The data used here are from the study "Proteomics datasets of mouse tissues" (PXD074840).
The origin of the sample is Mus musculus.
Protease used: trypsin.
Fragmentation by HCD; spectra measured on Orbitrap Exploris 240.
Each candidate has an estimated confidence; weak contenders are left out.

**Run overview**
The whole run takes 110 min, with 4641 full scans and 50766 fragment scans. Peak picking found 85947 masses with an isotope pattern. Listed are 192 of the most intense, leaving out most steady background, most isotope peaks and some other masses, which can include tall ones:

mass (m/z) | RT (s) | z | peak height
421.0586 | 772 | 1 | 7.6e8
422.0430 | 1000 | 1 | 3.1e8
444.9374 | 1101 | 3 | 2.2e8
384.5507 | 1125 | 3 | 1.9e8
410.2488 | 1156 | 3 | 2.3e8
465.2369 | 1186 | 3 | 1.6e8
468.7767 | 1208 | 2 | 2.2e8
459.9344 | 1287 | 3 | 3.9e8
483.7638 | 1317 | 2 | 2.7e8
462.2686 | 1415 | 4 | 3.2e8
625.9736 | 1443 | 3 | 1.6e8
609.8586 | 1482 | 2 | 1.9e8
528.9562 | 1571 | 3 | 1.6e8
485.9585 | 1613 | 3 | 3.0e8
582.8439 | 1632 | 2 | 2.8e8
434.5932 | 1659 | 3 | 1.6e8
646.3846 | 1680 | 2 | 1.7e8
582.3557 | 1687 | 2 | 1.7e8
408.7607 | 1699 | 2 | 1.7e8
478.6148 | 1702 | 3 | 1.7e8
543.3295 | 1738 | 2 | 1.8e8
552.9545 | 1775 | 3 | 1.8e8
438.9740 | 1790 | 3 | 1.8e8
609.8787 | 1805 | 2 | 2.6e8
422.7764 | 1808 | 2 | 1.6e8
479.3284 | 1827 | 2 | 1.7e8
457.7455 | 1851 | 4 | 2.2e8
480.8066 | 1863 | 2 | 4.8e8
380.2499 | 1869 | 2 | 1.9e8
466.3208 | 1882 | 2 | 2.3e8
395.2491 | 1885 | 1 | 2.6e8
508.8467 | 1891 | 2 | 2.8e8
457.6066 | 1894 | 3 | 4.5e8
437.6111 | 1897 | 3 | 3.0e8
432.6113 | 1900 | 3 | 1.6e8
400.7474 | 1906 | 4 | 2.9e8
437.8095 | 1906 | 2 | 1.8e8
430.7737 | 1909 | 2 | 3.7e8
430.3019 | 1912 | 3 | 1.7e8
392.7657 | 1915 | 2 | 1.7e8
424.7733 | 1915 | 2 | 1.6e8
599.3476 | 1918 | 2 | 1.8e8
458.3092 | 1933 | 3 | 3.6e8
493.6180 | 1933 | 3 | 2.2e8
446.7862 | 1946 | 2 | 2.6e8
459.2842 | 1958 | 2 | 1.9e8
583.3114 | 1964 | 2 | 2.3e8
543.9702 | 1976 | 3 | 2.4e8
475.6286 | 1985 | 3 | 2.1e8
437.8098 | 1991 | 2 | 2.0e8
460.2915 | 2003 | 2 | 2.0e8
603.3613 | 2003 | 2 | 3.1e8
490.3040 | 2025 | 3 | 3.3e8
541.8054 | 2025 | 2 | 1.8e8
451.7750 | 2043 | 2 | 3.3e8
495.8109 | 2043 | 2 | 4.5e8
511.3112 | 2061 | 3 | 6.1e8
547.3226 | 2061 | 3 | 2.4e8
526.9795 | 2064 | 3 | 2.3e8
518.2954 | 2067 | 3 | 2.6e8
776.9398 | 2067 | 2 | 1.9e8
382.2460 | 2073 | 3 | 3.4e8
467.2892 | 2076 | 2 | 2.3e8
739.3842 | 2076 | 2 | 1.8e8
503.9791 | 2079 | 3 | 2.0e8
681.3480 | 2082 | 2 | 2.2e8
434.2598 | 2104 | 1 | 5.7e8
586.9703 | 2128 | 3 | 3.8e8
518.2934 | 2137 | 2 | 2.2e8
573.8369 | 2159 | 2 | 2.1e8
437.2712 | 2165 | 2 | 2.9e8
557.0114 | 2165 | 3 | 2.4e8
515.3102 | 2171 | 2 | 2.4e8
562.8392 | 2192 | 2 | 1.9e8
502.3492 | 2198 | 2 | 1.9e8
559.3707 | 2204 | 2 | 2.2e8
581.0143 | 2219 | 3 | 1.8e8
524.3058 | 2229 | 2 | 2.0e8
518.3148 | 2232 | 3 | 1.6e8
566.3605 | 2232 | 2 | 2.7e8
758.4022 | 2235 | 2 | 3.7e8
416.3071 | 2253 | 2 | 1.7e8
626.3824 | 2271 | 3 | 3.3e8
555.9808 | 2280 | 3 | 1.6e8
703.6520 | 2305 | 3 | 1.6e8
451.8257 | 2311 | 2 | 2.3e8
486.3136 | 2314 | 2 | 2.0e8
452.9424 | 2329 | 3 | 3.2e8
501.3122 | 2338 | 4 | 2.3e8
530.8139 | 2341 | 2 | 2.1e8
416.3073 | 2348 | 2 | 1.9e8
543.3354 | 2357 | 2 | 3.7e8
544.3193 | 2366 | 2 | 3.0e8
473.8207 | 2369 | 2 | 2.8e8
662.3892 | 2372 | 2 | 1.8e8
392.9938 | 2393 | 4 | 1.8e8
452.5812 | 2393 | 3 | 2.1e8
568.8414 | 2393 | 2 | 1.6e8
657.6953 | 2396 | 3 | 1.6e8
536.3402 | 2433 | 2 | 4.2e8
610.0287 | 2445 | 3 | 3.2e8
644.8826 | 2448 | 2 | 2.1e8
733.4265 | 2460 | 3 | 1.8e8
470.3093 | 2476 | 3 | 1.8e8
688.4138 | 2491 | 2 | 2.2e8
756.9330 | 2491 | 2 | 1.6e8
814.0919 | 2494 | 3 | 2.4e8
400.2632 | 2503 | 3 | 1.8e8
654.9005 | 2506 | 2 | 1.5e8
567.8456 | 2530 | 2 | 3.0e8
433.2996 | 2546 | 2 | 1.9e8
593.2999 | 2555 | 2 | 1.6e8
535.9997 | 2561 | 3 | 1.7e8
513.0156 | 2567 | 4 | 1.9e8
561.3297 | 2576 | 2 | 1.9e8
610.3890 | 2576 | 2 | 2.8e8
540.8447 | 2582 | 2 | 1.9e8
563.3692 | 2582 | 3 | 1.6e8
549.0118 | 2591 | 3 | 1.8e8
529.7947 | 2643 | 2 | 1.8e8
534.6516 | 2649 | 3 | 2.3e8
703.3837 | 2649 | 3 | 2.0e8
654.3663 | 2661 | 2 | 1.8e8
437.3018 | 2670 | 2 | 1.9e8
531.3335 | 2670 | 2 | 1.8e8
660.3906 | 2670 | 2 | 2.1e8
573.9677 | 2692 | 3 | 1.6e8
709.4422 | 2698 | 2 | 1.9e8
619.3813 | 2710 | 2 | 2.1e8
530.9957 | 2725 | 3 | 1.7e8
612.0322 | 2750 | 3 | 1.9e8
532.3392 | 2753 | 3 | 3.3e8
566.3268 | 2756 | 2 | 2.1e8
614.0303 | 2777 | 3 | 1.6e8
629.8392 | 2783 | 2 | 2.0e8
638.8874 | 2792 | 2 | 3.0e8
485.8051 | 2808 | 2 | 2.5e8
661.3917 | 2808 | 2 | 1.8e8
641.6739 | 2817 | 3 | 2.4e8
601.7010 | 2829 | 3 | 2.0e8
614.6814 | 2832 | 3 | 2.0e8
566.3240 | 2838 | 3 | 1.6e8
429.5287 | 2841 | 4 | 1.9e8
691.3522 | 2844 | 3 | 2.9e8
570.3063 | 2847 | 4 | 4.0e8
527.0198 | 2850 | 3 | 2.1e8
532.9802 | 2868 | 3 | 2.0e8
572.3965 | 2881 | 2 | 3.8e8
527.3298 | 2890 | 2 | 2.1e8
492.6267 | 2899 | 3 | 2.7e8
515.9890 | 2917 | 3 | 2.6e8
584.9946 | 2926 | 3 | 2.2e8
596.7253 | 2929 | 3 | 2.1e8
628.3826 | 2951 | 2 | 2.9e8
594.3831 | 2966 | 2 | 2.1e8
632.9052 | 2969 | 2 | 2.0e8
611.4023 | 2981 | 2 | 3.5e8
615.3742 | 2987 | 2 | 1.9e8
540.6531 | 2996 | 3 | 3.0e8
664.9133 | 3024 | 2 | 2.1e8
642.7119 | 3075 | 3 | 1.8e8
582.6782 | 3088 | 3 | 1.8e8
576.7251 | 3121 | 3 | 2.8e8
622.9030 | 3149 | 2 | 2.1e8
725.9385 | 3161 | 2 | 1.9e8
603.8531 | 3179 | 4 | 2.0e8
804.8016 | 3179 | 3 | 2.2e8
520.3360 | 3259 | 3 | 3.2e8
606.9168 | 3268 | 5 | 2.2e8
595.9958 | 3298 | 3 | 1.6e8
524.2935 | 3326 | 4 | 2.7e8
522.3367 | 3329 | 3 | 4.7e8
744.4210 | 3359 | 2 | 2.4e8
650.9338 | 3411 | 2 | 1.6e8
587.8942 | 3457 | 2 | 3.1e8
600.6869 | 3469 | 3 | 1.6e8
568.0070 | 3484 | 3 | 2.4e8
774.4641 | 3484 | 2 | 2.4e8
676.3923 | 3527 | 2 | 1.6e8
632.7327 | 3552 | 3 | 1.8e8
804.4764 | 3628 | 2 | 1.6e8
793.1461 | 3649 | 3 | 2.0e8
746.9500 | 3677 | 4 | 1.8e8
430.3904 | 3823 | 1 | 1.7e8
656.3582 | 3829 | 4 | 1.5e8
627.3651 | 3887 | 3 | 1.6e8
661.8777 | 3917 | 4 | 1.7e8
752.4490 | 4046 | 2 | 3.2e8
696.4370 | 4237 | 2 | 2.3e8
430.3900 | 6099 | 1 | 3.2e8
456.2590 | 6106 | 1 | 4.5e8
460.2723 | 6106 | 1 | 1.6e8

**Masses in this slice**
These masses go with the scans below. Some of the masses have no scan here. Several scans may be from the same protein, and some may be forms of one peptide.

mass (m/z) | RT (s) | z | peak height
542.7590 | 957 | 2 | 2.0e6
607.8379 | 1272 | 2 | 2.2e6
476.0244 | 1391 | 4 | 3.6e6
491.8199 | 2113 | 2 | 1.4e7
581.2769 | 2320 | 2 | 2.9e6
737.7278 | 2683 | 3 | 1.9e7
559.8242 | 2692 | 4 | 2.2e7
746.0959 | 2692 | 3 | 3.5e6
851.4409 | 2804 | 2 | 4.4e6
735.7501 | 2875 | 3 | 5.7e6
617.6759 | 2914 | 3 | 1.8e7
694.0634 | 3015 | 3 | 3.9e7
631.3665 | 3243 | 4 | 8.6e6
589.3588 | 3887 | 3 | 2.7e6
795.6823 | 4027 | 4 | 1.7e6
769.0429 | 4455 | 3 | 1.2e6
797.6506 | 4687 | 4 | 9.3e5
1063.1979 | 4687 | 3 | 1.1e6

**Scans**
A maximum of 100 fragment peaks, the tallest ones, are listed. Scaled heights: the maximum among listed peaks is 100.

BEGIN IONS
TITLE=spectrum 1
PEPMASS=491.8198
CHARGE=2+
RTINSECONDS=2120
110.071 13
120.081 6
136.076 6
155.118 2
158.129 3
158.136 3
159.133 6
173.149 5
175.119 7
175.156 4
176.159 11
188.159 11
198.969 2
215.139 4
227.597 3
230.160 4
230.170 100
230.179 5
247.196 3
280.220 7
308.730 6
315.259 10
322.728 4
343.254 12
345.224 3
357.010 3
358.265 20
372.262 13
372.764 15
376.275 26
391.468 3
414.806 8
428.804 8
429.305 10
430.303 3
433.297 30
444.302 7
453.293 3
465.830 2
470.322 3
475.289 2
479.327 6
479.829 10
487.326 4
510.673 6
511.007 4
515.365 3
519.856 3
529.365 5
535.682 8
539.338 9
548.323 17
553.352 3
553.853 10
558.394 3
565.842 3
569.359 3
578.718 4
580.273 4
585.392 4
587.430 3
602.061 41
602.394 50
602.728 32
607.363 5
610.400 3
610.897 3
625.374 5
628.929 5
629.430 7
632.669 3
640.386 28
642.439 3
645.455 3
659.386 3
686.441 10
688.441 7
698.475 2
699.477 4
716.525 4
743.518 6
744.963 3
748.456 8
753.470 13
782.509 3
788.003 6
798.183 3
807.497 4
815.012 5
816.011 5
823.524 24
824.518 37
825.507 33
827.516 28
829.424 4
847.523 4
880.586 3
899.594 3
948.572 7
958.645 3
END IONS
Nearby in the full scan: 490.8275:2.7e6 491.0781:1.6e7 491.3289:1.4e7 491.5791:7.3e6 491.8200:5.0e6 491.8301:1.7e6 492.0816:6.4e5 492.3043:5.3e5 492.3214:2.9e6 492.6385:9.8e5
Hits: none found

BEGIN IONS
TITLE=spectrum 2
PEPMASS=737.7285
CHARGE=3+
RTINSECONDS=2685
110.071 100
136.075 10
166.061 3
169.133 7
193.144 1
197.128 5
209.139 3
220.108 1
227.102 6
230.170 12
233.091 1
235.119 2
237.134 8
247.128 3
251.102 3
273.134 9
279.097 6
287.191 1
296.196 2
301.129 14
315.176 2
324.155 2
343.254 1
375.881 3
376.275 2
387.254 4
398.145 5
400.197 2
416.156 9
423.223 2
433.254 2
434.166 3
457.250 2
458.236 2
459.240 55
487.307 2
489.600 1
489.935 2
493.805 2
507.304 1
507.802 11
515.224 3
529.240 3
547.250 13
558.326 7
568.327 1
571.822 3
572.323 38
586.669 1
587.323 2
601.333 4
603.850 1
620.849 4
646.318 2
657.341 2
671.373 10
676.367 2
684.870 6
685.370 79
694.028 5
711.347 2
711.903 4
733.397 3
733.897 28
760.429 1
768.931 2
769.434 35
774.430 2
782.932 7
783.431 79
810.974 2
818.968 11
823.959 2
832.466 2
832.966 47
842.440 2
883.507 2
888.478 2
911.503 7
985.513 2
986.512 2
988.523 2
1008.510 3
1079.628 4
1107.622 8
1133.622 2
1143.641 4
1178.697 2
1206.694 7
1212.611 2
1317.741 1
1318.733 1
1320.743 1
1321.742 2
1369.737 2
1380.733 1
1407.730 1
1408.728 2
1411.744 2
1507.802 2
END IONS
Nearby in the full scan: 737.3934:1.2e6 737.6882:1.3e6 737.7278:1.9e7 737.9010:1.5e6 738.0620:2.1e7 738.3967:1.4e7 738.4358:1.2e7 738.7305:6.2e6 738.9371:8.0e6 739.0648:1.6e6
Hits:
1. (+229.16)-GGDPTK(+229.16)EPEPVVHYDI, very high, 99%
Protein: NADH dehydrogenase [ubiquinone] 1 beta subcomplex subunit 8, mitochondrial (Ndufb8, Q9D6J5)
Annotation: 247.128 is y2 | 547.250 is y4 | 646.318 is y5 | 842.440 is y7 | 287.191 is b1 | 459.240 is b3 | 657.341 is b5 | 507.802 is b6 2+ | 1143.641 is b7 | 572.323 is b7 2+ | 620.849 is b8 2+ | 1369.737 is b9 | 685.370 is b9 2+ | 733.897 is b10 2+ | 783.431 is b11 2+ | 832.966 is b12 2+ | 529.240 is y4-H2O | 676.367 is b9-H2O 2+ | 774.430 is b11-H2O 2+ | 823.959 is b12-H2O 2+ | 169.133 is PV-CO internal | 197.128 is PV internal | 209.139 is VH-CO internal | 227.102 is EP internal | 237.134 is VH internal | 251.102 is YD-CO internal | 273.134 is HY-CO internal | 279.097 is YD internal | 296.196 is PVV internal | 301.129 is HY internal | 324.155 is PEP internal | 400.197 is VHY internal | 416.156 is HYD internal | 423.223 is PEPV internal | 433.254 is PVVH internal | 487.307 is K(+229.16)E internal | 515.224 is VHYD internal | 711.347 is PVVHYD internal | 911.503 is PTK(+229.16)EPE internal | 110.071 is immonium H | 136.075 is immonium Y | 230.170 is intact tag

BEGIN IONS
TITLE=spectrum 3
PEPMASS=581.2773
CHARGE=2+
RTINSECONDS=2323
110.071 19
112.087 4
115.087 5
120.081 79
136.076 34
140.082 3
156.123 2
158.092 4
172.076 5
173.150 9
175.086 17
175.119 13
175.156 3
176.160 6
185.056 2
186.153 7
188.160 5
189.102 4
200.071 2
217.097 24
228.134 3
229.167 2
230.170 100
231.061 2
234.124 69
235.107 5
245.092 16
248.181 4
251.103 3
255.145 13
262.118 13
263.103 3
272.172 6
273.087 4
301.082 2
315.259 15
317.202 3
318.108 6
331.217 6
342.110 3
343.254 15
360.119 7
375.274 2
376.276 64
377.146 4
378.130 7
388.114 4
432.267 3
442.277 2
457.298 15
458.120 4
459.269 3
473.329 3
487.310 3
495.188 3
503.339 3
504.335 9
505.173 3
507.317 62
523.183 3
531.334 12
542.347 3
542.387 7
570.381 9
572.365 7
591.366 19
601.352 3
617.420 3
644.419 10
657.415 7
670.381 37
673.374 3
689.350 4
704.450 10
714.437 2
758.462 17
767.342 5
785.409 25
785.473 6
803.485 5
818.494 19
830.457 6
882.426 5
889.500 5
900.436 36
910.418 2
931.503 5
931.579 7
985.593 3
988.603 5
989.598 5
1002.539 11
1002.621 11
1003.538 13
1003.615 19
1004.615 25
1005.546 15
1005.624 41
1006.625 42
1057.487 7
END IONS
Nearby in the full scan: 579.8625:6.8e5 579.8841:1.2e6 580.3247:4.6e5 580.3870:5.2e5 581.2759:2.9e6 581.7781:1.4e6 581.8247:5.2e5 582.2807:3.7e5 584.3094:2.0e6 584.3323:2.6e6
Hits:
1. NFDDYMK(+229.16), very high, 98%
Protein: Fatty acid-binding protein, adipocyte (Fabp4, P04117) (or a close relative)
Annotation: 376.276 is y1 | 507.317 is y2 | 670.381 is y3 | 785.409 is y4 | 900.436 is y5 | 262.118 is b2 | 377.146 is b3 | 882.426 is y5-H2O | 245.092 is b2-NH3 | 360.119 is b3-NH3 | 234.124 is a2 | 378.130 is FDD internal | 120.081 is immonium F | 136.076 is immonium Y | 230.170 is intact tag

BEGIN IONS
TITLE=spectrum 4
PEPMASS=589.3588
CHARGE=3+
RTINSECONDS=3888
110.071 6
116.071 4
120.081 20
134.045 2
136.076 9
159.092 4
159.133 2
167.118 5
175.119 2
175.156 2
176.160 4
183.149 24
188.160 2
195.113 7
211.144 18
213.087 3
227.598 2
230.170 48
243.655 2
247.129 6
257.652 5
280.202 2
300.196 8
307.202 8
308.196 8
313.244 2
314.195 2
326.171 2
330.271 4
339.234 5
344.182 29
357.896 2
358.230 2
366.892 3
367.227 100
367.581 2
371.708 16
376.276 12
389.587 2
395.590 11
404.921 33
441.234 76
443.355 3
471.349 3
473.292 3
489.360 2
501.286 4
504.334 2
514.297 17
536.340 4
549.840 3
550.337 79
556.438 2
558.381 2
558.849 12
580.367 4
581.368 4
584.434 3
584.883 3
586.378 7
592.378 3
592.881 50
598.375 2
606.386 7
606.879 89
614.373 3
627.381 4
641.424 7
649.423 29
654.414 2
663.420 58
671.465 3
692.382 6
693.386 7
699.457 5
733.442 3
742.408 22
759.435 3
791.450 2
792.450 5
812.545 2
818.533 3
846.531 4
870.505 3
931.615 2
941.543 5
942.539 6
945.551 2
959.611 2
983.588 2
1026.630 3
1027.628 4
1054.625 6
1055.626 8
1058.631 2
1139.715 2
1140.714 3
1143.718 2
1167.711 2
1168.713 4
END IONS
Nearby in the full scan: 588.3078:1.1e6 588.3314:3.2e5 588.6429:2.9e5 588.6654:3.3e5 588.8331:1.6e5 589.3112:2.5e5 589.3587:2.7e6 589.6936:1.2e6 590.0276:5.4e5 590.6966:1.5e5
Hits:
1. (+229.16)-HFIDK(+229.16)LLPPID, very high, 99%
Protein: Acyl-protein thioesterase 1 (Lypla1, P97823)
Annotation: 134.045 is y1 | 247.129 is y2 | 344.182 is y3 | 441.234 is y4 | 367.227 is b1 | 514.297 is b2 | 257.652 is b2 2+ | 627.381 is b3 | 314.195 is b3 2+ | 742.408 is b4 | 371.708 is b4 2+ | 550.337 is b5 2+ | 606.879 is b6 2+ | 663.420 is b7 2+ | 326.171 is y3-H2O | 654.414 is b7-H2O 2+ | 339.234 is a1 | 167.118 is PP-CO internal | 183.149 is LP-CO internal | 195.113 is PP internal | 211.144 is LP internal | 308.196 is LPP internal | 443.355 is K(+229.16)L-CO internal | 471.349 is K(+229.16)L internal | 473.292 is DK(+229.16) internal | 584.434 is K(+229.16)LL internal | 586.378 is IDK(+229.16) internal | 699.457 is IDK(+229.16)L internal | 733.442 is FIDK(+229.16) internal | 110.071 is immonium H | 120.081 is immonium F | 230.170 is intact tag

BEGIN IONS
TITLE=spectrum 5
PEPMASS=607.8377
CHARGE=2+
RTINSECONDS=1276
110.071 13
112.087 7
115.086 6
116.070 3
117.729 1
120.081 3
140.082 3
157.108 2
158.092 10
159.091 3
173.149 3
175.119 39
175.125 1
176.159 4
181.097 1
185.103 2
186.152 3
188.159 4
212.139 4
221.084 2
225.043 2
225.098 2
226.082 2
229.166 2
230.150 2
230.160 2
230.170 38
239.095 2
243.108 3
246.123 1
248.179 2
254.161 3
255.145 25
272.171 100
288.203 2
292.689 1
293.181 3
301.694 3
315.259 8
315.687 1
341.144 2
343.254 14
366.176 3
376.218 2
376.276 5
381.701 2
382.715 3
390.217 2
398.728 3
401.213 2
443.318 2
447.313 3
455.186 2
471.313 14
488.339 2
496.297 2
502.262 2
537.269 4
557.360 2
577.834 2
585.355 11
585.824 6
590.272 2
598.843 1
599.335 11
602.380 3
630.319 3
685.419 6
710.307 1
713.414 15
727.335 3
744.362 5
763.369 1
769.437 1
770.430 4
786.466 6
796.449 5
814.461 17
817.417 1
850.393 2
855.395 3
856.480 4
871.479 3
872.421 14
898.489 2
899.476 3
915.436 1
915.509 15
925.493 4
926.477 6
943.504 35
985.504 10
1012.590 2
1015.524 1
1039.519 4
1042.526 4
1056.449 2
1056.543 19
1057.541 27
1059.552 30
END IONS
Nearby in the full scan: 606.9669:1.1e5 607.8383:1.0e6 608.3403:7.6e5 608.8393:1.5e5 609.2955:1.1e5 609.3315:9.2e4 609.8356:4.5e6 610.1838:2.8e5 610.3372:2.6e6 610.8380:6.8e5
Hits:
1. (+229.16)-LQNQTEPR, very high, 99%
Protein: Solute carrier family 25 member 45 (Slc25a45, Q8CFJ7)
Annotation: 175.119 is y1 | 272.171 is y2 | 401.213 is y3 | 502.262 is y4 | 630.319 is y5 | 744.362 is y6 | 872.421 is y7 | 343.254 is b1 | 471.313 is b2 | 585.355 is b3 | 713.414 is b4 | 814.461 is b5 | 943.504 is b6 | 157.108 is y1-H2O | 158.092 is y1-NH3 | 254.161 is y2-H2O | 255.145 is y2-NH3 | 727.335 is y6-NH3 | 855.395 is y7-NH3 | 796.449 is b5-H2O | 925.493 is b6-H2O | 926.477 is b6-NH3 | 315.259 is a1 | 443.318 is a2 | 557.360 is a3 | 685.419 is a4 | 786.466 is a5 | 915.509 is a6 | 243.108 is QN internal | 112.087 is immonium R-NH3 | 230.170 is intact tag

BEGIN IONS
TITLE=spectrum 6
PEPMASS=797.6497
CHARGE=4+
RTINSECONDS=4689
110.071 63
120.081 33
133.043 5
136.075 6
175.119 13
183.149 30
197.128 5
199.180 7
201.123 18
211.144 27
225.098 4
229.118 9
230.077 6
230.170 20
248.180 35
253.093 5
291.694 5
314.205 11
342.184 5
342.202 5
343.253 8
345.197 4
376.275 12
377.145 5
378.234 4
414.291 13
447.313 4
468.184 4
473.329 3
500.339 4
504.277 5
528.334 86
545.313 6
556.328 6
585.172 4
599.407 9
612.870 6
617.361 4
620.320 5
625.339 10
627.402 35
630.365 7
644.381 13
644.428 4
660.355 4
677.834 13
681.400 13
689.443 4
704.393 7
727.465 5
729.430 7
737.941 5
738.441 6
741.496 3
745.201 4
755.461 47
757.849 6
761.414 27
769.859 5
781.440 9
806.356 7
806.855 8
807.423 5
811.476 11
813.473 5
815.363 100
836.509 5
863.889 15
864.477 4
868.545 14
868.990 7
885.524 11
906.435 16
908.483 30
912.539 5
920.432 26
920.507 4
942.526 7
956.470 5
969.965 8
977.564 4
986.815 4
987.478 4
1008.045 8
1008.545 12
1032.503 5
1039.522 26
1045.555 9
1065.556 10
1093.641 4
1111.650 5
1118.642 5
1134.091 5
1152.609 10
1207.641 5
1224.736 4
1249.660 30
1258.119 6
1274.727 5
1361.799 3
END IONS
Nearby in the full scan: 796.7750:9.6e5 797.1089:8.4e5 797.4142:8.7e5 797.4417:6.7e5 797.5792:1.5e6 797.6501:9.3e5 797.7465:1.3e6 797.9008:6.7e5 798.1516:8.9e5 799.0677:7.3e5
Hits:
1. (+229.16)-DISVLQC(+57.02)HGDC(+57.02)DPLVPLMFGSLTVER, very high, 99%
Protein: Acyl-protein thioesterase 1 (Lypla1, P97823)
Annotation: 175.119 is y1 | 504.277 is y4 | 617.361 is y5 | 704.393 is y6 | 761.414 is y7 | 908.483 is y8 | 1039.522 is y9 | 1152.609 is y10 | 1249.660 is y11 | 625.339 is y11 2+ | 345.197 is b1 | 545.313 is b3 | 644.381 is b4 | 885.524 is b6 | 1045.555 is b7 | 620.320 is b9 2+ | 677.834 is b10 2+ | 757.849 is b11 2+ | 815.363 is b12 2+ | 863.889 is b13 2+ | 920.432 is b14 2+ | 969.965 is b15 2+ | 806.356 is b12-H2O 2+ | 806.855 is b12-NH3 2+ | 183.149 is PL-CO internal | 197.128 is VP internal | 201.123 is IS internal | 211.144 is PL internal | 229.118 is VE internal | 314.205 is LTV internal | 342.184 is PLM internal | 110.071 is immonium H | 120.081 is immonium F | 133.043 is immonium C(cam) | 230.170 is intact tag

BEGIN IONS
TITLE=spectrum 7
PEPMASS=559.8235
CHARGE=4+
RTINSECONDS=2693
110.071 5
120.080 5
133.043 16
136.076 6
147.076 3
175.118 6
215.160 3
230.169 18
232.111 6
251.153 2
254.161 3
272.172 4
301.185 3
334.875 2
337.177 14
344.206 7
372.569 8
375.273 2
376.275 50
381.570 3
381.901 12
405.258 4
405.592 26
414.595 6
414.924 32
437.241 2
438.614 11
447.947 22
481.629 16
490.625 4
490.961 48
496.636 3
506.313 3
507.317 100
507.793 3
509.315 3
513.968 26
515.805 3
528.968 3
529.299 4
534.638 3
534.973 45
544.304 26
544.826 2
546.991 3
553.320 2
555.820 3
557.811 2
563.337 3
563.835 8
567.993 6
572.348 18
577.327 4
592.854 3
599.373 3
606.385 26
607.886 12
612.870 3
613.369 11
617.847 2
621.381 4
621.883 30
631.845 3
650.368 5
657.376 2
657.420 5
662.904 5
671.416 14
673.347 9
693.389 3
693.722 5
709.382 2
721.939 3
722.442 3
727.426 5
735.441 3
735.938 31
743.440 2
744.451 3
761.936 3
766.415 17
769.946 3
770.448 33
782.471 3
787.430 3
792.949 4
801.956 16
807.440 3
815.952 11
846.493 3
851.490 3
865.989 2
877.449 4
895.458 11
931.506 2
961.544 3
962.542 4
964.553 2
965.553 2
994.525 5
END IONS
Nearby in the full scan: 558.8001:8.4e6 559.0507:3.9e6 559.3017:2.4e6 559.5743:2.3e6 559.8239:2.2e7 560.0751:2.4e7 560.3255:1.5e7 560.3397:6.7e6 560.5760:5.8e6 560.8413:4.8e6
Hits:
1. (+229.16)-RDGDK(+229.16)LVVEC(+57.02)VMK(+229.16), very high, 99%
Protein: Fatty acid-binding protein, adipocyte (Fabp4, P04117)
Annotation: 376.275 is y1 | 507.317 is y2 | 254.161 is y2 2+ | 606.385 is y3 | 766.415 is y4 | 895.458 is y5 | 994.525 is y6 | 782.471 is y9 2+ | 251.153 is b2 2+ | 673.347 is b4 | 337.177 is b4 2+ | 515.805 is b5 2+ | 344.206 is b5 3+ | 572.348 is b6 2+ | 381.901 is b6 3+ | 621.883 is b7 2+ | 414.924 is b7 3+ | 671.416 is b8 2+ | 447.947 is b8 3+ | 735.938 is b9 2+ | 490.961 is b9 3+ | 815.952 is b10 2+ | 544.304 is b10 3+ | 577.327 is b11 3+ | 877.449 is y5-H2O | 563.337 is b6-H2O 2+ | 563.835 is b6-NH3 2+ | 613.369 is b7-NH3 2+ | 662.904 is b8-NH3 2+ | 727.426 is b9-NH3 2+ | 807.440 is b10-NH3 2+ | 133.043 is immonium C(cam) | 230.169 is intact tag

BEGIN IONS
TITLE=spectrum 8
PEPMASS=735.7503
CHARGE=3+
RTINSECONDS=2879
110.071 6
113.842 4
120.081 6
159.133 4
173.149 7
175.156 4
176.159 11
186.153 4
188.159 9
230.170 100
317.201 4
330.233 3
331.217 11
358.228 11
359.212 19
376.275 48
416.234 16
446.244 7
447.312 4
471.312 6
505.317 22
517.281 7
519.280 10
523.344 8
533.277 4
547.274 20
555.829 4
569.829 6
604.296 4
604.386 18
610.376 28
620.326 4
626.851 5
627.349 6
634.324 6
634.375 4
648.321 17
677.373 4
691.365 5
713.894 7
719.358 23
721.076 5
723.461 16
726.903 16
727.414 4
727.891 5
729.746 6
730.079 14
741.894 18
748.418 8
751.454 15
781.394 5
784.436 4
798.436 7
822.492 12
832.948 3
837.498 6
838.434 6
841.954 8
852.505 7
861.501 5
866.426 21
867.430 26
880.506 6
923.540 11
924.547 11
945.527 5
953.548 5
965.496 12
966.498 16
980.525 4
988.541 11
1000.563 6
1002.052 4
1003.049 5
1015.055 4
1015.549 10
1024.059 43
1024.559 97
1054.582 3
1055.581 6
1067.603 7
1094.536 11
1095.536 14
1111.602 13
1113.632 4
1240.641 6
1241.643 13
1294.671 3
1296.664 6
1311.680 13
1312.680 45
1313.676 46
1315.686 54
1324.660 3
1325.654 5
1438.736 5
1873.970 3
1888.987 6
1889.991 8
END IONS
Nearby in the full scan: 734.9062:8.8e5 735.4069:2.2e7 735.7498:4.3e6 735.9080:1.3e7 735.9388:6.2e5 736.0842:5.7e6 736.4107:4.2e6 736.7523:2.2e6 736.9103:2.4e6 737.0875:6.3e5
Hits:
1. (+229.16)-SESTFK(+229.16)NTEISFK(+229.16), very high, 99%
Protein: Fatty acid-binding protein, adipocyte (Fabp4, P04117)
Annotation: 376.275 is y1 | 523.344 is y2 | 610.376 is y3 | 723.461 is y4 | 852.505 is y5 | 953.548 is y6 | 1067.603 is y7 | 880.506 is y11 2+ | 317.201 is b1 | 446.244 is b2 | 533.277 is b3 | 634.324 is b4 | 781.394 is b5 | 569.829 is b6 2+ | 626.851 is b7 2+ | 677.373 is b8 2+ | 741.894 is b9 2+ | 798.436 is b10 2+ | 841.954 is b11 2+ | 832.948 is b11-H2O 2+ | 729.746 is precursor-H2O 3+ | 730.079 is precursor-NH3 3+ | 120.081 is immonium F | 230.170 is intact tag | 627.349 is b7 2+ isotope
Another precursor seems to contribute: (+229.16)-EGMTAFVEK(+229.16), charge 2, m/z 735.41; its peaks: 416.234 is b2 | 505.317 is y2 | 547.274 is b3 | 604.386 is y3 | 648.321 is b4 | 719.358 is b5 | 751.454 is y4 | 822.492 is y5 | 866.426 is b6 | 923.540 is y6 | 965.496 is b7 | 1054.582 is y7 | 1094.536 is b8 | 1111.602 is y8

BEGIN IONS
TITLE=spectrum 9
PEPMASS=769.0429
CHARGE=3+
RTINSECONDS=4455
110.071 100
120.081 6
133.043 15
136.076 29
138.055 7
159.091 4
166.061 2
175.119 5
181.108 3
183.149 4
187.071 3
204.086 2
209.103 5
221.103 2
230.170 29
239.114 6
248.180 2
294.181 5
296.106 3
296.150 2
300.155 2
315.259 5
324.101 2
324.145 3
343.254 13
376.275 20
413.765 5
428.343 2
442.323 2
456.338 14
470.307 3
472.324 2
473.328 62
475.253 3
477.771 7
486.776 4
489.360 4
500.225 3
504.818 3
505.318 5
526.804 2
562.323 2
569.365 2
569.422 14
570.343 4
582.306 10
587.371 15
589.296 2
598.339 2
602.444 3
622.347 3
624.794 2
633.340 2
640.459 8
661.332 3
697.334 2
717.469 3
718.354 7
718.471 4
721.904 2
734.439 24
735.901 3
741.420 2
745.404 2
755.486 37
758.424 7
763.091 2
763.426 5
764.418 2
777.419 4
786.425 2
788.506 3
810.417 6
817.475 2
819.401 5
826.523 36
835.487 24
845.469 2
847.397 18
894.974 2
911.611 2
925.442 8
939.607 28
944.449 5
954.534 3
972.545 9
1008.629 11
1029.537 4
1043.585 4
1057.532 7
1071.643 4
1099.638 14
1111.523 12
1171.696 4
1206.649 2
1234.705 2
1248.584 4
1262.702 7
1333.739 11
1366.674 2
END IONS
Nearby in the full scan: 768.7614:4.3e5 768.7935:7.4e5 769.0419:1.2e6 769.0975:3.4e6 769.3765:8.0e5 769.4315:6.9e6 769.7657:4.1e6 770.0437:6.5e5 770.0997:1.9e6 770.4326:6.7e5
Hits:
1. (+229.16)-MNWGEPIHWDLDMYIR, very high, 99%
Protein: NADH dehydrogenase [ubiquinone] 1 beta subcomplex subunit 8, mitochondrial (Ndufb8, Q9D6J5)
Annotation: 175.119 is y1 | 582.306 is y4 | 697.334 is y5 | 810.417 is y6 | 925.442 is y7 | 1111.523 is y8 | 1248.584 is y9 | 624.794 is y9 2+ | 475.253 is b2 | 661.332 is b3 | 718.354 is b4 | 847.397 is b5 | 944.449 is b6 | 1057.532 is b7 | 633.340 is a3 | 819.401 is a5 | 1029.537 is a7 | 110.071 is immonium H | 136.076 is immonium Y | 159.091 is immonium W | 230.170 is intact tag
Another precursor seems to contribute: (+229.16)-LILADALC(+57.02)YAHTFNPK(+229.16), charge 3, m/z 769.10; its peaks: 376.275 is y1 | 456.338 is b2 | 473.328 is y2 | 569.422 is b3 | 587.371 is y3 | 640.459 is b4 | 734.439 is y4 | 755.486 is b5 | 826.523 is b6 | 835.487 is y5 | 939.607 is b7 | 972.545 is y6 | 1043.585 is y7 | 1099.638 is b8 | 1206.649 is y8 | 1262.702 is b9 | 1333.739 is b10 | 1366.674 is y9

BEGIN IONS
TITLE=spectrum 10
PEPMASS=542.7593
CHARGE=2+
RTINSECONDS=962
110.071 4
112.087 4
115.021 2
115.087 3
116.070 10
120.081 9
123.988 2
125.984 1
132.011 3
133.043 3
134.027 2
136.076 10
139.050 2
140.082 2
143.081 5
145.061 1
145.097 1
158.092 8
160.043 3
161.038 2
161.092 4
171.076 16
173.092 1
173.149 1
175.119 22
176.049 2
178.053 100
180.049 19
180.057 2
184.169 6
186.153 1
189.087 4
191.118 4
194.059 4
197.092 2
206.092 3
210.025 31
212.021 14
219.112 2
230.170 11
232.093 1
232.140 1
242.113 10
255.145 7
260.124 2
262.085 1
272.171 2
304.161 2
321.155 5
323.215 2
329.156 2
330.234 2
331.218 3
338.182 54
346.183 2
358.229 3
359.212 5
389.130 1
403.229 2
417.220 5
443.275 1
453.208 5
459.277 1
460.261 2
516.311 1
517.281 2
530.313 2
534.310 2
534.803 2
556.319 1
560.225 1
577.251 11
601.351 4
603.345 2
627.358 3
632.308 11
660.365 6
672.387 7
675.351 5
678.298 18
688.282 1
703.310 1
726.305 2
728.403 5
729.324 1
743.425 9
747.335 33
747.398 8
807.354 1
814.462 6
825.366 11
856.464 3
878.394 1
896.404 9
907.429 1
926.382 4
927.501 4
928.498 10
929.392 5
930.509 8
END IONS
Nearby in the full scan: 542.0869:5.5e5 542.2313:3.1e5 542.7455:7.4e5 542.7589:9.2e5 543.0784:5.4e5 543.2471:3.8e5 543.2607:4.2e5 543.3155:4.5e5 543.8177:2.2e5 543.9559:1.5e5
Hits:
1. (+229.16)-ETGDDYR, very high, 99%
Protein: m7GpppX diphosphatase (Dcps, Q9DAR7)
Annotation: 175.119 is y1 | 338.182 is y2 | 453.208 is y3 | 726.305 is y6 | 359.212 is b1 | 460.261 is b2 | 517.281 is b3 | 632.308 is b4 | 747.335 is b5 | 158.092 is y1-NH3 | 321.155 is y2-NH3 | 729.324 is b5-H2O | 331.218 is a1 | 389.130 is TGDD internal | 112.087 is immonium R-NH3 | 136.076 is immonium Y | 230.170 is intact tag

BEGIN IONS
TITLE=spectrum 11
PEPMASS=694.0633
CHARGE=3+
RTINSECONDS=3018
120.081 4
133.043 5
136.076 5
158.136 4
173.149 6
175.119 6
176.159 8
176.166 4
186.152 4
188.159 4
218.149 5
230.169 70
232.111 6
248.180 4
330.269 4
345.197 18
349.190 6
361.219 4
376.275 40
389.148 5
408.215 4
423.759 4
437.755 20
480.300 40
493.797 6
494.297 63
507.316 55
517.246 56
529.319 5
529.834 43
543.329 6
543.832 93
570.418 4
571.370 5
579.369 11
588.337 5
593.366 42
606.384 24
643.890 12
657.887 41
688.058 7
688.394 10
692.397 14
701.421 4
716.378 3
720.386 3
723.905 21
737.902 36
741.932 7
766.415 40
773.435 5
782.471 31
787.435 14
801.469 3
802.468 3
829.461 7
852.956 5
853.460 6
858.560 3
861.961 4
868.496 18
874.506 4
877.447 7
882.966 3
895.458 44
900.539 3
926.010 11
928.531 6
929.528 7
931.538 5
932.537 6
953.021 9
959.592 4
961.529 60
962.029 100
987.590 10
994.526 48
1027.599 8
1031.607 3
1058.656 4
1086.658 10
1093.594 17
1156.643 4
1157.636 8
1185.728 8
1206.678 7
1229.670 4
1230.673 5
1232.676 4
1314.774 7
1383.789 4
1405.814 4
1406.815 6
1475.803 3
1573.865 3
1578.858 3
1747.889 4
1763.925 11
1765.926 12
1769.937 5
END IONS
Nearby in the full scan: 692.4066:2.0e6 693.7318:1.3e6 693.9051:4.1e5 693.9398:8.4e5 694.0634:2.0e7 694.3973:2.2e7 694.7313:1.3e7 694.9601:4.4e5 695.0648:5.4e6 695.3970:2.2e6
Compared with scan 7, the neutral mass is about 156.10 Da lighter. The peaks in common include that scan's y1, y2, y3, y4, y5, y6 and y9 2+. Moved by the same mass, divided by the ion's charge: scan 7's b4 to 517.246 (b3 here), b5 2+ to 437.755 (b4 2+ here), b6 2+ to 494.297 (b5 2+ here), b7 2+ to 543.832 (b6 2+ here), b8 2+ to 593.366 (b7 2+ here).
Hits:
1. (+229.16)-DGDK(+229.16)LVVEC(+57.02)VMK(+229.16), very high, 99%
Protein: Fatty acid-binding protein, adipocyte (Fabp4, P04117)
Annotation: 376.275 is y1 | 507.316 is y2 | 606.384 is y3 | 766.415 is y4 | 895.458 is y5 | 994.526 is y6 | 1093.594 is y7 | 1206.678 is y8 | 782.471 is y9 2+ | 868.496 is y11 2+ | 345.197 is b1 | 517.246 is b3 | 874.506 is b4 | 437.755 is b4 2+ | 987.590 is b5 | 494.297 is b5 2+ | 1086.658 is b6 | 543.832 is b6 2+ | 1185.728 is b7 | 593.366 is b7 2+ | 1314.774 is b8 | 657.887 is b8 2+ | 737.902 is b9 2+ | 1573.865 is b10 | 787.435 is b10 2+ | 852.956 is b11 2+ | 877.447 is y5-H2O | 959.592 is a5 | 1058.656 is a6 | 688.058 is precursor-H2O 3+ | 688.394 is precursor-NH3 3+ | 389.148 is VEC(+57.02) internal | 570.418 is K(+229.16)LV internal | 133.043 is immonium C(cam) | 230.169 is intact tag | 853.460 is b11 2+ isotope

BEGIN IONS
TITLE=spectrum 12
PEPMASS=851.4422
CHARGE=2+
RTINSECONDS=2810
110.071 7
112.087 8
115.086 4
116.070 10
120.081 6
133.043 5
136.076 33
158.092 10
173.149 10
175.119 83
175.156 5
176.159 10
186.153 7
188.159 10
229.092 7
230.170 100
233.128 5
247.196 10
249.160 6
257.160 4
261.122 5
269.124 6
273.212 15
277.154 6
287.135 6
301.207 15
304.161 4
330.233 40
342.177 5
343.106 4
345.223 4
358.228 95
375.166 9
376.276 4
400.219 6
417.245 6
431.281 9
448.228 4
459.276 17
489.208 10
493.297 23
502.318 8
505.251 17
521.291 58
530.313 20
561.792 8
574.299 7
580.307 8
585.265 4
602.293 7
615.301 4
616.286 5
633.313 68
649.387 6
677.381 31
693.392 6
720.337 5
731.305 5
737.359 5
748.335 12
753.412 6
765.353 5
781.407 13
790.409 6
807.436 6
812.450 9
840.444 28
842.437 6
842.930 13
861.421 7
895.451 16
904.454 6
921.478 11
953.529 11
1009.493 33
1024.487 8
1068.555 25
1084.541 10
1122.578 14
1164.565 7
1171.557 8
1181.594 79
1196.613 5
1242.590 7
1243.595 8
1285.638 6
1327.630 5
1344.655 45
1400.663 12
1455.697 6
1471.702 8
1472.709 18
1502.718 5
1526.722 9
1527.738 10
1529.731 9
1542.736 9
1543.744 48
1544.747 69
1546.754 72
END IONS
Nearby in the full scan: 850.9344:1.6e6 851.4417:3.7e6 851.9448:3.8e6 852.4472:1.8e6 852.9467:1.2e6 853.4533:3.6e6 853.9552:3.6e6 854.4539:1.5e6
Hits:
1. (+229.16)-QYPYNNLYLER, very high, 99%
Protein: NADH dehydrogenase [ubiquinone] 1 beta subcomplex subunit 8, mitochondrial (Ndufb8, Q9D6J5)
Annotation: 175.119 is y1 | 304.161 is y2 | 417.245 is y3 | 580.307 is y4 | 693.392 is y5 | 807.436 is y6 | 921.478 is y7 | 1084.541 is y8 | 1181.594 is y9 | 1344.655 is y10 | 358.228 is b1 | 521.291 is b2 | 781.407 is b4 | 895.451 is b5 | 1009.493 is b6 | 1122.578 is b7 | 1285.638 is b8 | 158.092 is y1-NH3 | 287.135 is y2-NH3 | 400.219 is y3-NH3 | 790.409 is y6-NH3 | 904.454 is y7-NH3 | 1164.565 is y9-NH3 | 1327.630 is y10-NH3 | 330.233 is a1 | 493.297 is a2 | 753.412 is a4 | 842.437 is precursor-H2O 2+ | 842.930 is precursor-NH3 2+ | 229.092 is NN internal | 233.128 is YP-CO internal | 249.160 is LY-CO internal | 261.122 is YP internal | 277.154 is LY internal | 342.177 is NNL internal | 375.166 is PYN internal | 489.208 is PYNN internal | 602.293 is PYNNL internal | 765.353 is PYNNLY internal | 112.087 is immonium R-NH3 | 136.076 is immonium Y | 230.170 is intact tag

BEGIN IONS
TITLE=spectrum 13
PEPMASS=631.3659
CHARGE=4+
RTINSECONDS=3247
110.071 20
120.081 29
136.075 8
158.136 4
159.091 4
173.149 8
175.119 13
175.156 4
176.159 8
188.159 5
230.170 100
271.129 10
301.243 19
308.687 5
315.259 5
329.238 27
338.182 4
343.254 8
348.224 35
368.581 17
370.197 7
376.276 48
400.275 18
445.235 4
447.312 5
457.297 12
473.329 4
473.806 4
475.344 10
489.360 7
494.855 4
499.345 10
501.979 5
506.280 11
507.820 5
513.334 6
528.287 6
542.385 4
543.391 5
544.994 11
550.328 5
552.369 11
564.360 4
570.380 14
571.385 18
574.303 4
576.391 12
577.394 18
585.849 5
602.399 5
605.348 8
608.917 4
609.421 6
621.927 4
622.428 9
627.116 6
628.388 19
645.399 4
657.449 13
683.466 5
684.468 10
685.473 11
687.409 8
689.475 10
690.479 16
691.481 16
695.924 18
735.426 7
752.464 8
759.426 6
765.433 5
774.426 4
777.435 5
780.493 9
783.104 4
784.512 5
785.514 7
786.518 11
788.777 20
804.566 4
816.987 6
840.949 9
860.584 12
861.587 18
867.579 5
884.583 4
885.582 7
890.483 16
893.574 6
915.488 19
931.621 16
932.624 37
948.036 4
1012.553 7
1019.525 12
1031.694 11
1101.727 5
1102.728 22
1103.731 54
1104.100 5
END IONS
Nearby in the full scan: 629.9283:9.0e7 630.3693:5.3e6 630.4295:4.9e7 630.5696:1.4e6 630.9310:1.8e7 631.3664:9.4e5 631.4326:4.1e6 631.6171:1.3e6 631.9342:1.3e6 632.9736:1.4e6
Hits:
1. (+229.16)-LGVEFDEITADDRK(+229.16)VK(+229.16), very high, 99%
Protein: Fatty acid-binding protein, adipocyte (Fabp4, P04117)
Annotation: 376.276 is y1 | 475.344 is y2 | 494.855 is y4 2+ | 1103.731 is y5 | 552.369 is y5 2+ | 368.581 is y5 3+ | 645.399 is y7 2+ | 695.924 is y8 2+ | 752.464 is y9 2+ | 501.979 is y9 3+ | 816.987 is y10 2+ | 544.994 is y10 3+ | 948.036 is y12 2+ | 1012.553 is y13 2+ | 343.254 is b1 | 400.275 is b2 | 499.345 is b3 | 628.388 is b4 | 890.483 is b6 | 1019.525 is b7 | 687.409 is y8-NH3 2+ | 315.259 is a1 | 627.116 is precursor-NH3 4+ | 120.081 is immonium F | 230.170 is intact tag
Another precursor seems to contribute: (+229.16)-VAGILTVK(+229.16), charge 2, m/z 629.93; its peaks: 457.297 is b3 | 570.380 is b4 | 576.391 is y3 | 683.466 is b5 | 689.475 is y4 | 784.512 is b6

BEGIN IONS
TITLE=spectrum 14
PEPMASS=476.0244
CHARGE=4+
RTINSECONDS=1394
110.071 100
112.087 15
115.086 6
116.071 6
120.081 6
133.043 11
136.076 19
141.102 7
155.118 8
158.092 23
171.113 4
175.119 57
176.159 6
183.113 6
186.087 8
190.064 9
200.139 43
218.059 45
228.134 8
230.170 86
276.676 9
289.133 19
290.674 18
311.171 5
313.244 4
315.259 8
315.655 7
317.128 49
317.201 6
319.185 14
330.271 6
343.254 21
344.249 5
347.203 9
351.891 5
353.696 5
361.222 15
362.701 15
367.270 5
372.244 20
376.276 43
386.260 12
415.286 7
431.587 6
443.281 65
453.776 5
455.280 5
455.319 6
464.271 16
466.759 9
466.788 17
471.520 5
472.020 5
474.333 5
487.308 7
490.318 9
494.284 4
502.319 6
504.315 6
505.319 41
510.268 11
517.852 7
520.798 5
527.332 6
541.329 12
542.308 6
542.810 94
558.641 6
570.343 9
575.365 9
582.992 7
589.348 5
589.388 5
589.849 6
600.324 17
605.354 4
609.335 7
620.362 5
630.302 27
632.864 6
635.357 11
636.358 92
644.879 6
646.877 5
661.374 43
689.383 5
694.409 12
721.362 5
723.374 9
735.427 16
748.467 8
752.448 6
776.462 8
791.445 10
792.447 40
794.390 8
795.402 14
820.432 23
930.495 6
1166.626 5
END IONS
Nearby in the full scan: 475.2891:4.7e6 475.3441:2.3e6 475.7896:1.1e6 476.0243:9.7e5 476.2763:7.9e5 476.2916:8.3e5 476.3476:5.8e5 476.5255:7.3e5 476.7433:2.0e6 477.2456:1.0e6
Hits:
1. (+229.16)-AAAHGSK(+229.16)PNVYATR, very high, 99%
Protein: Protein-glutamine gamma-glutamyltransferase K (Tgm1, Q9JLF6)
Annotation: 175.119 is y1 | 347.203 is y3 | 510.268 is y4 | 609.335 is y5 | 723.374 is y6 | 820.432 is y7 | 589.348 is y8 2+ | 632.864 is y9 2+ | 661.374 is y10 2+ | 372.244 is b2 | 443.281 is b3 | 290.674 is b4 2+ | 319.185 is b5 2+ | 362.701 is b6 2+ | 541.329 is b7 2+ | 361.222 is b7 3+ | 646.877 is b9 2+ | 431.587 is b9 3+ | 158.092 is y1-NH3 | 353.696 is b6-H2O 2+ | 344.249 is a2 | 415.286 is a3 | 471.520 is precursor-H2O 4+ | 311.171 is PNV internal | 502.319 is GSK(+229.16) internal | 110.071 is immonium H | 112.087 is immonium R-NH3 | 136.076 is immonium Y | 230.170 is intact tag | 589.849 is y8 2+ isotope

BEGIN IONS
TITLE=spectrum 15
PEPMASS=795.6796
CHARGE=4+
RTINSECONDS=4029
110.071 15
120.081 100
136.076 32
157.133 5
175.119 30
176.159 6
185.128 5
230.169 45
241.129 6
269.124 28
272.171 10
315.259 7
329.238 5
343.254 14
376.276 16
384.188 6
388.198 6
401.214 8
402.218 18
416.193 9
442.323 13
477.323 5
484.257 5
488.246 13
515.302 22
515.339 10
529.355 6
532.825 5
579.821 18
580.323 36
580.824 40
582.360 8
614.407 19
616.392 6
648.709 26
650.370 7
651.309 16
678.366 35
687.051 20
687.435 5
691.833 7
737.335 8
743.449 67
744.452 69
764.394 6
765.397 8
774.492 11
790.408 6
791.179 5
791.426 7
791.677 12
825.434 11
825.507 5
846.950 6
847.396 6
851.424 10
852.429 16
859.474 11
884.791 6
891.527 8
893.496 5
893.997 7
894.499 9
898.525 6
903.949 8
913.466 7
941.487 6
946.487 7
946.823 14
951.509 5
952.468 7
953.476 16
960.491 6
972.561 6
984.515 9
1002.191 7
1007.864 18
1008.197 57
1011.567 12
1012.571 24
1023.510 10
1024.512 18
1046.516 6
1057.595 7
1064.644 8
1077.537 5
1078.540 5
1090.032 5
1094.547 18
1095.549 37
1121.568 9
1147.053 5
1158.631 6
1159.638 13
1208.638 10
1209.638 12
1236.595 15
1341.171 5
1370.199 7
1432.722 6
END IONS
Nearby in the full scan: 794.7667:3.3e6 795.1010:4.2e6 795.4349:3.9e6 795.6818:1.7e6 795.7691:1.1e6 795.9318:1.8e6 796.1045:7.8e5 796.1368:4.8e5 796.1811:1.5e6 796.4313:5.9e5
Hits:
1. (+229.16)-LVSSENFDDYMK(+229.16)EVGVGFATRK(+229.16), very high, 98%
Protein: Fatty acid-binding protein, adipocyte (Fabp4, P04117)
Annotation: 376.276 is y1 | 1064.644 is y8 | 532.825 is y8 2+ | 582.360 is y9 2+ | 825.507 is y11 2+ | 972.561 is y13 2+ | 648.709 is y13 3+ | 687.051 is y14 3+ | 913.466 is y20 3+ | 946.487 is y21 3+ | 343.254 is b1 | 442.323 is b2 | 529.355 is b3 | 616.392 is b4 | 859.474 is b6 | 1121.568 is b8 | 1236.595 is b9 | 687.435 is y4-NH3 | 891.527 is y6-NH3 | 1209.638 is y17-NH3 2+ | 1078.540 is b15-NH3 2+ | 315.259 is a1 | 791.179 is precursor-H2O 4+ | 791.426 is precursor-NH3 4+ | 120.081 is immonium F | 136.076 is immonium Y | 230.169 is intact tag | 791.677 is precursor-NH3 4+ isotope | 946.823 is y21 3+ isotope

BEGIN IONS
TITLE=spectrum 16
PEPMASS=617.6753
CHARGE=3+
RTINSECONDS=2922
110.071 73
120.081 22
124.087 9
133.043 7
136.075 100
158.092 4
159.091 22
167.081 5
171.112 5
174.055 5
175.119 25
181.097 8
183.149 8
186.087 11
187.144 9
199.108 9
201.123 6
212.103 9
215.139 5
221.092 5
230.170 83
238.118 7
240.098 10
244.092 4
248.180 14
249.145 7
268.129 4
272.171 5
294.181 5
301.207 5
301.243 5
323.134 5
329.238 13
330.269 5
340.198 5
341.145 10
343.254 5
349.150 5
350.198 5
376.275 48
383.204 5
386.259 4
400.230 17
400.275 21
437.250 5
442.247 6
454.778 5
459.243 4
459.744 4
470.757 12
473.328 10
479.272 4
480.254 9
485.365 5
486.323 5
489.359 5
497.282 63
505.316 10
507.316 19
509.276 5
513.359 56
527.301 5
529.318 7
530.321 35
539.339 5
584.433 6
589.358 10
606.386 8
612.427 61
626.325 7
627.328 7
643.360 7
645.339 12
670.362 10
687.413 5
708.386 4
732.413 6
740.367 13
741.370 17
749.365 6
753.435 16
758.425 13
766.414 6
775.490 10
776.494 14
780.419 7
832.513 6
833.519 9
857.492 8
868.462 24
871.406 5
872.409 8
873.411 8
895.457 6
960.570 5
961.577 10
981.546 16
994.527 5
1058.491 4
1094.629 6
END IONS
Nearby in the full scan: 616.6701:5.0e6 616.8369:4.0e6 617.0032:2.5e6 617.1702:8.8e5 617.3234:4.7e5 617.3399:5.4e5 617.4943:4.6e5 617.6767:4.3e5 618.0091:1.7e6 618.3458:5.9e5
Relative to scan 11, the neutral mass is about 229.16 Da lighter. The peaks in common include scan 11's y1, y2, y3, y4, y5 and y6. Shifted by that mass: scan 11's b4 to 645.339, b5 to 758.425, b6 to 857.492.
Hits:
1. DGDK(+229.16)LVVEC(+57.02)VMK(+229.16), high, 90%
Protein: Fatty acid-binding protein, adipocyte (Fabp4, P04117)
Annotation: 376.275 is y1 | 507.316 is y2 | 606.386 is y3 | 766.414 is y4 | 895.457 is y5 | 994.527 is y6 | 645.339 is b4 | 758.425 is b5 | 857.492 is b6 | 589.358 is y3-NH3 | 627.328 is b4-H2O | 133.043 is immonium C(cam) | 230.170 is intact tag

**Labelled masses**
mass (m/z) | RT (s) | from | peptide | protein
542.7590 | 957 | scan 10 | (+229.16)-ETGDDYR | Dcps
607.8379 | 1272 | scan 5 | (+229.16)-LQNQTEPR | Slc25a45
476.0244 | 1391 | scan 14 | (+229.16)-AAAHGSK(+229.16)PNVYATR | Tgm1
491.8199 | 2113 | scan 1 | not assigned | -
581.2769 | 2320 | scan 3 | NFDDYMK(+229.16) | Fabp4 (or a close relative)
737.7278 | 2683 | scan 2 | (+229.16)-GGDPTK(+229.16)EPEPVVHYDI | Ndufb8
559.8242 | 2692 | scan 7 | (+229.16)-RDGDK(+229.16)LVVEC(+57.02)VMK(+229.16) | Fabp4
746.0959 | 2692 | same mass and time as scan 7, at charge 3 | (+229.16)-RDGDK(+229.16)LVVEC(+57.02)VMK(+229.16) | Fabp4
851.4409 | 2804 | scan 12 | (+229.16)-QYPYNNLYLER | Ndufb8
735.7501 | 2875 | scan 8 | (+229.16)-SESTFK(+229.16)NTEISFK(+229.16) | Fabp4
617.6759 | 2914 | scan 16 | DGDK(+229.16)LVVEC(+57.02)VMK(+229.16) | Fabp4
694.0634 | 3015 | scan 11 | (+229.16)-DGDK(+229.16)LVVEC(+57.02)VMK(+229.16) | Fabp4
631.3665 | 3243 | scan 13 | (+229.16)-LGVEFDEITADDRK(+229.16)VK(+229.16) | Fabp4
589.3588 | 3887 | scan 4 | (+229.16)-HFIDK(+229.16)LLPPID | Lypla1
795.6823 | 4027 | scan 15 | (+229.16)-LVSSENFDDYMK(+229.16)EVGVGFATRK(+229.16) | Fabp4
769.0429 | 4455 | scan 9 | (+229.16)-MNWGEPIHWDLDMYIR | Ndufb8
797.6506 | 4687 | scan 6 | (+229.16)-DISVLQC(+57.02)HGDC(+57.02)DPLVPLMFGSLTVER | Lypla1
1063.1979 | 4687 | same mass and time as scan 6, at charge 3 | (+229.16)-DISVLQC(+57.02)HGDC(+57.02)DPLVPLMFGSLTVER | Lypla1

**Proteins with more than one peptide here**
- Scans 2, 9 and 12: 3 peptides of NADH dehydrogenase [ubiquinone] 1 beta subcomplex subunit 8, mitochondrial (Ndufb8, Q9D6J5). These scans cover residues 99-114 and 160-186 of its 186 residues.
- Scans 3, 7, 8, 11, 13, 15 and 16: 6 peptides of Fatty acid-binding protein, adipocyte (Fabp4, P04117). These scans cover residues 11-32, 54-82 and 109-121 of its 132 residues. 1 of the peptides could also come from a close relative.
- Scans 4 and 6: 2 peptides of Acyl-protein thioesterase 1 (Lypla1, P97823). These scans cover residues 163-188 and 220-230 of its 230 residues.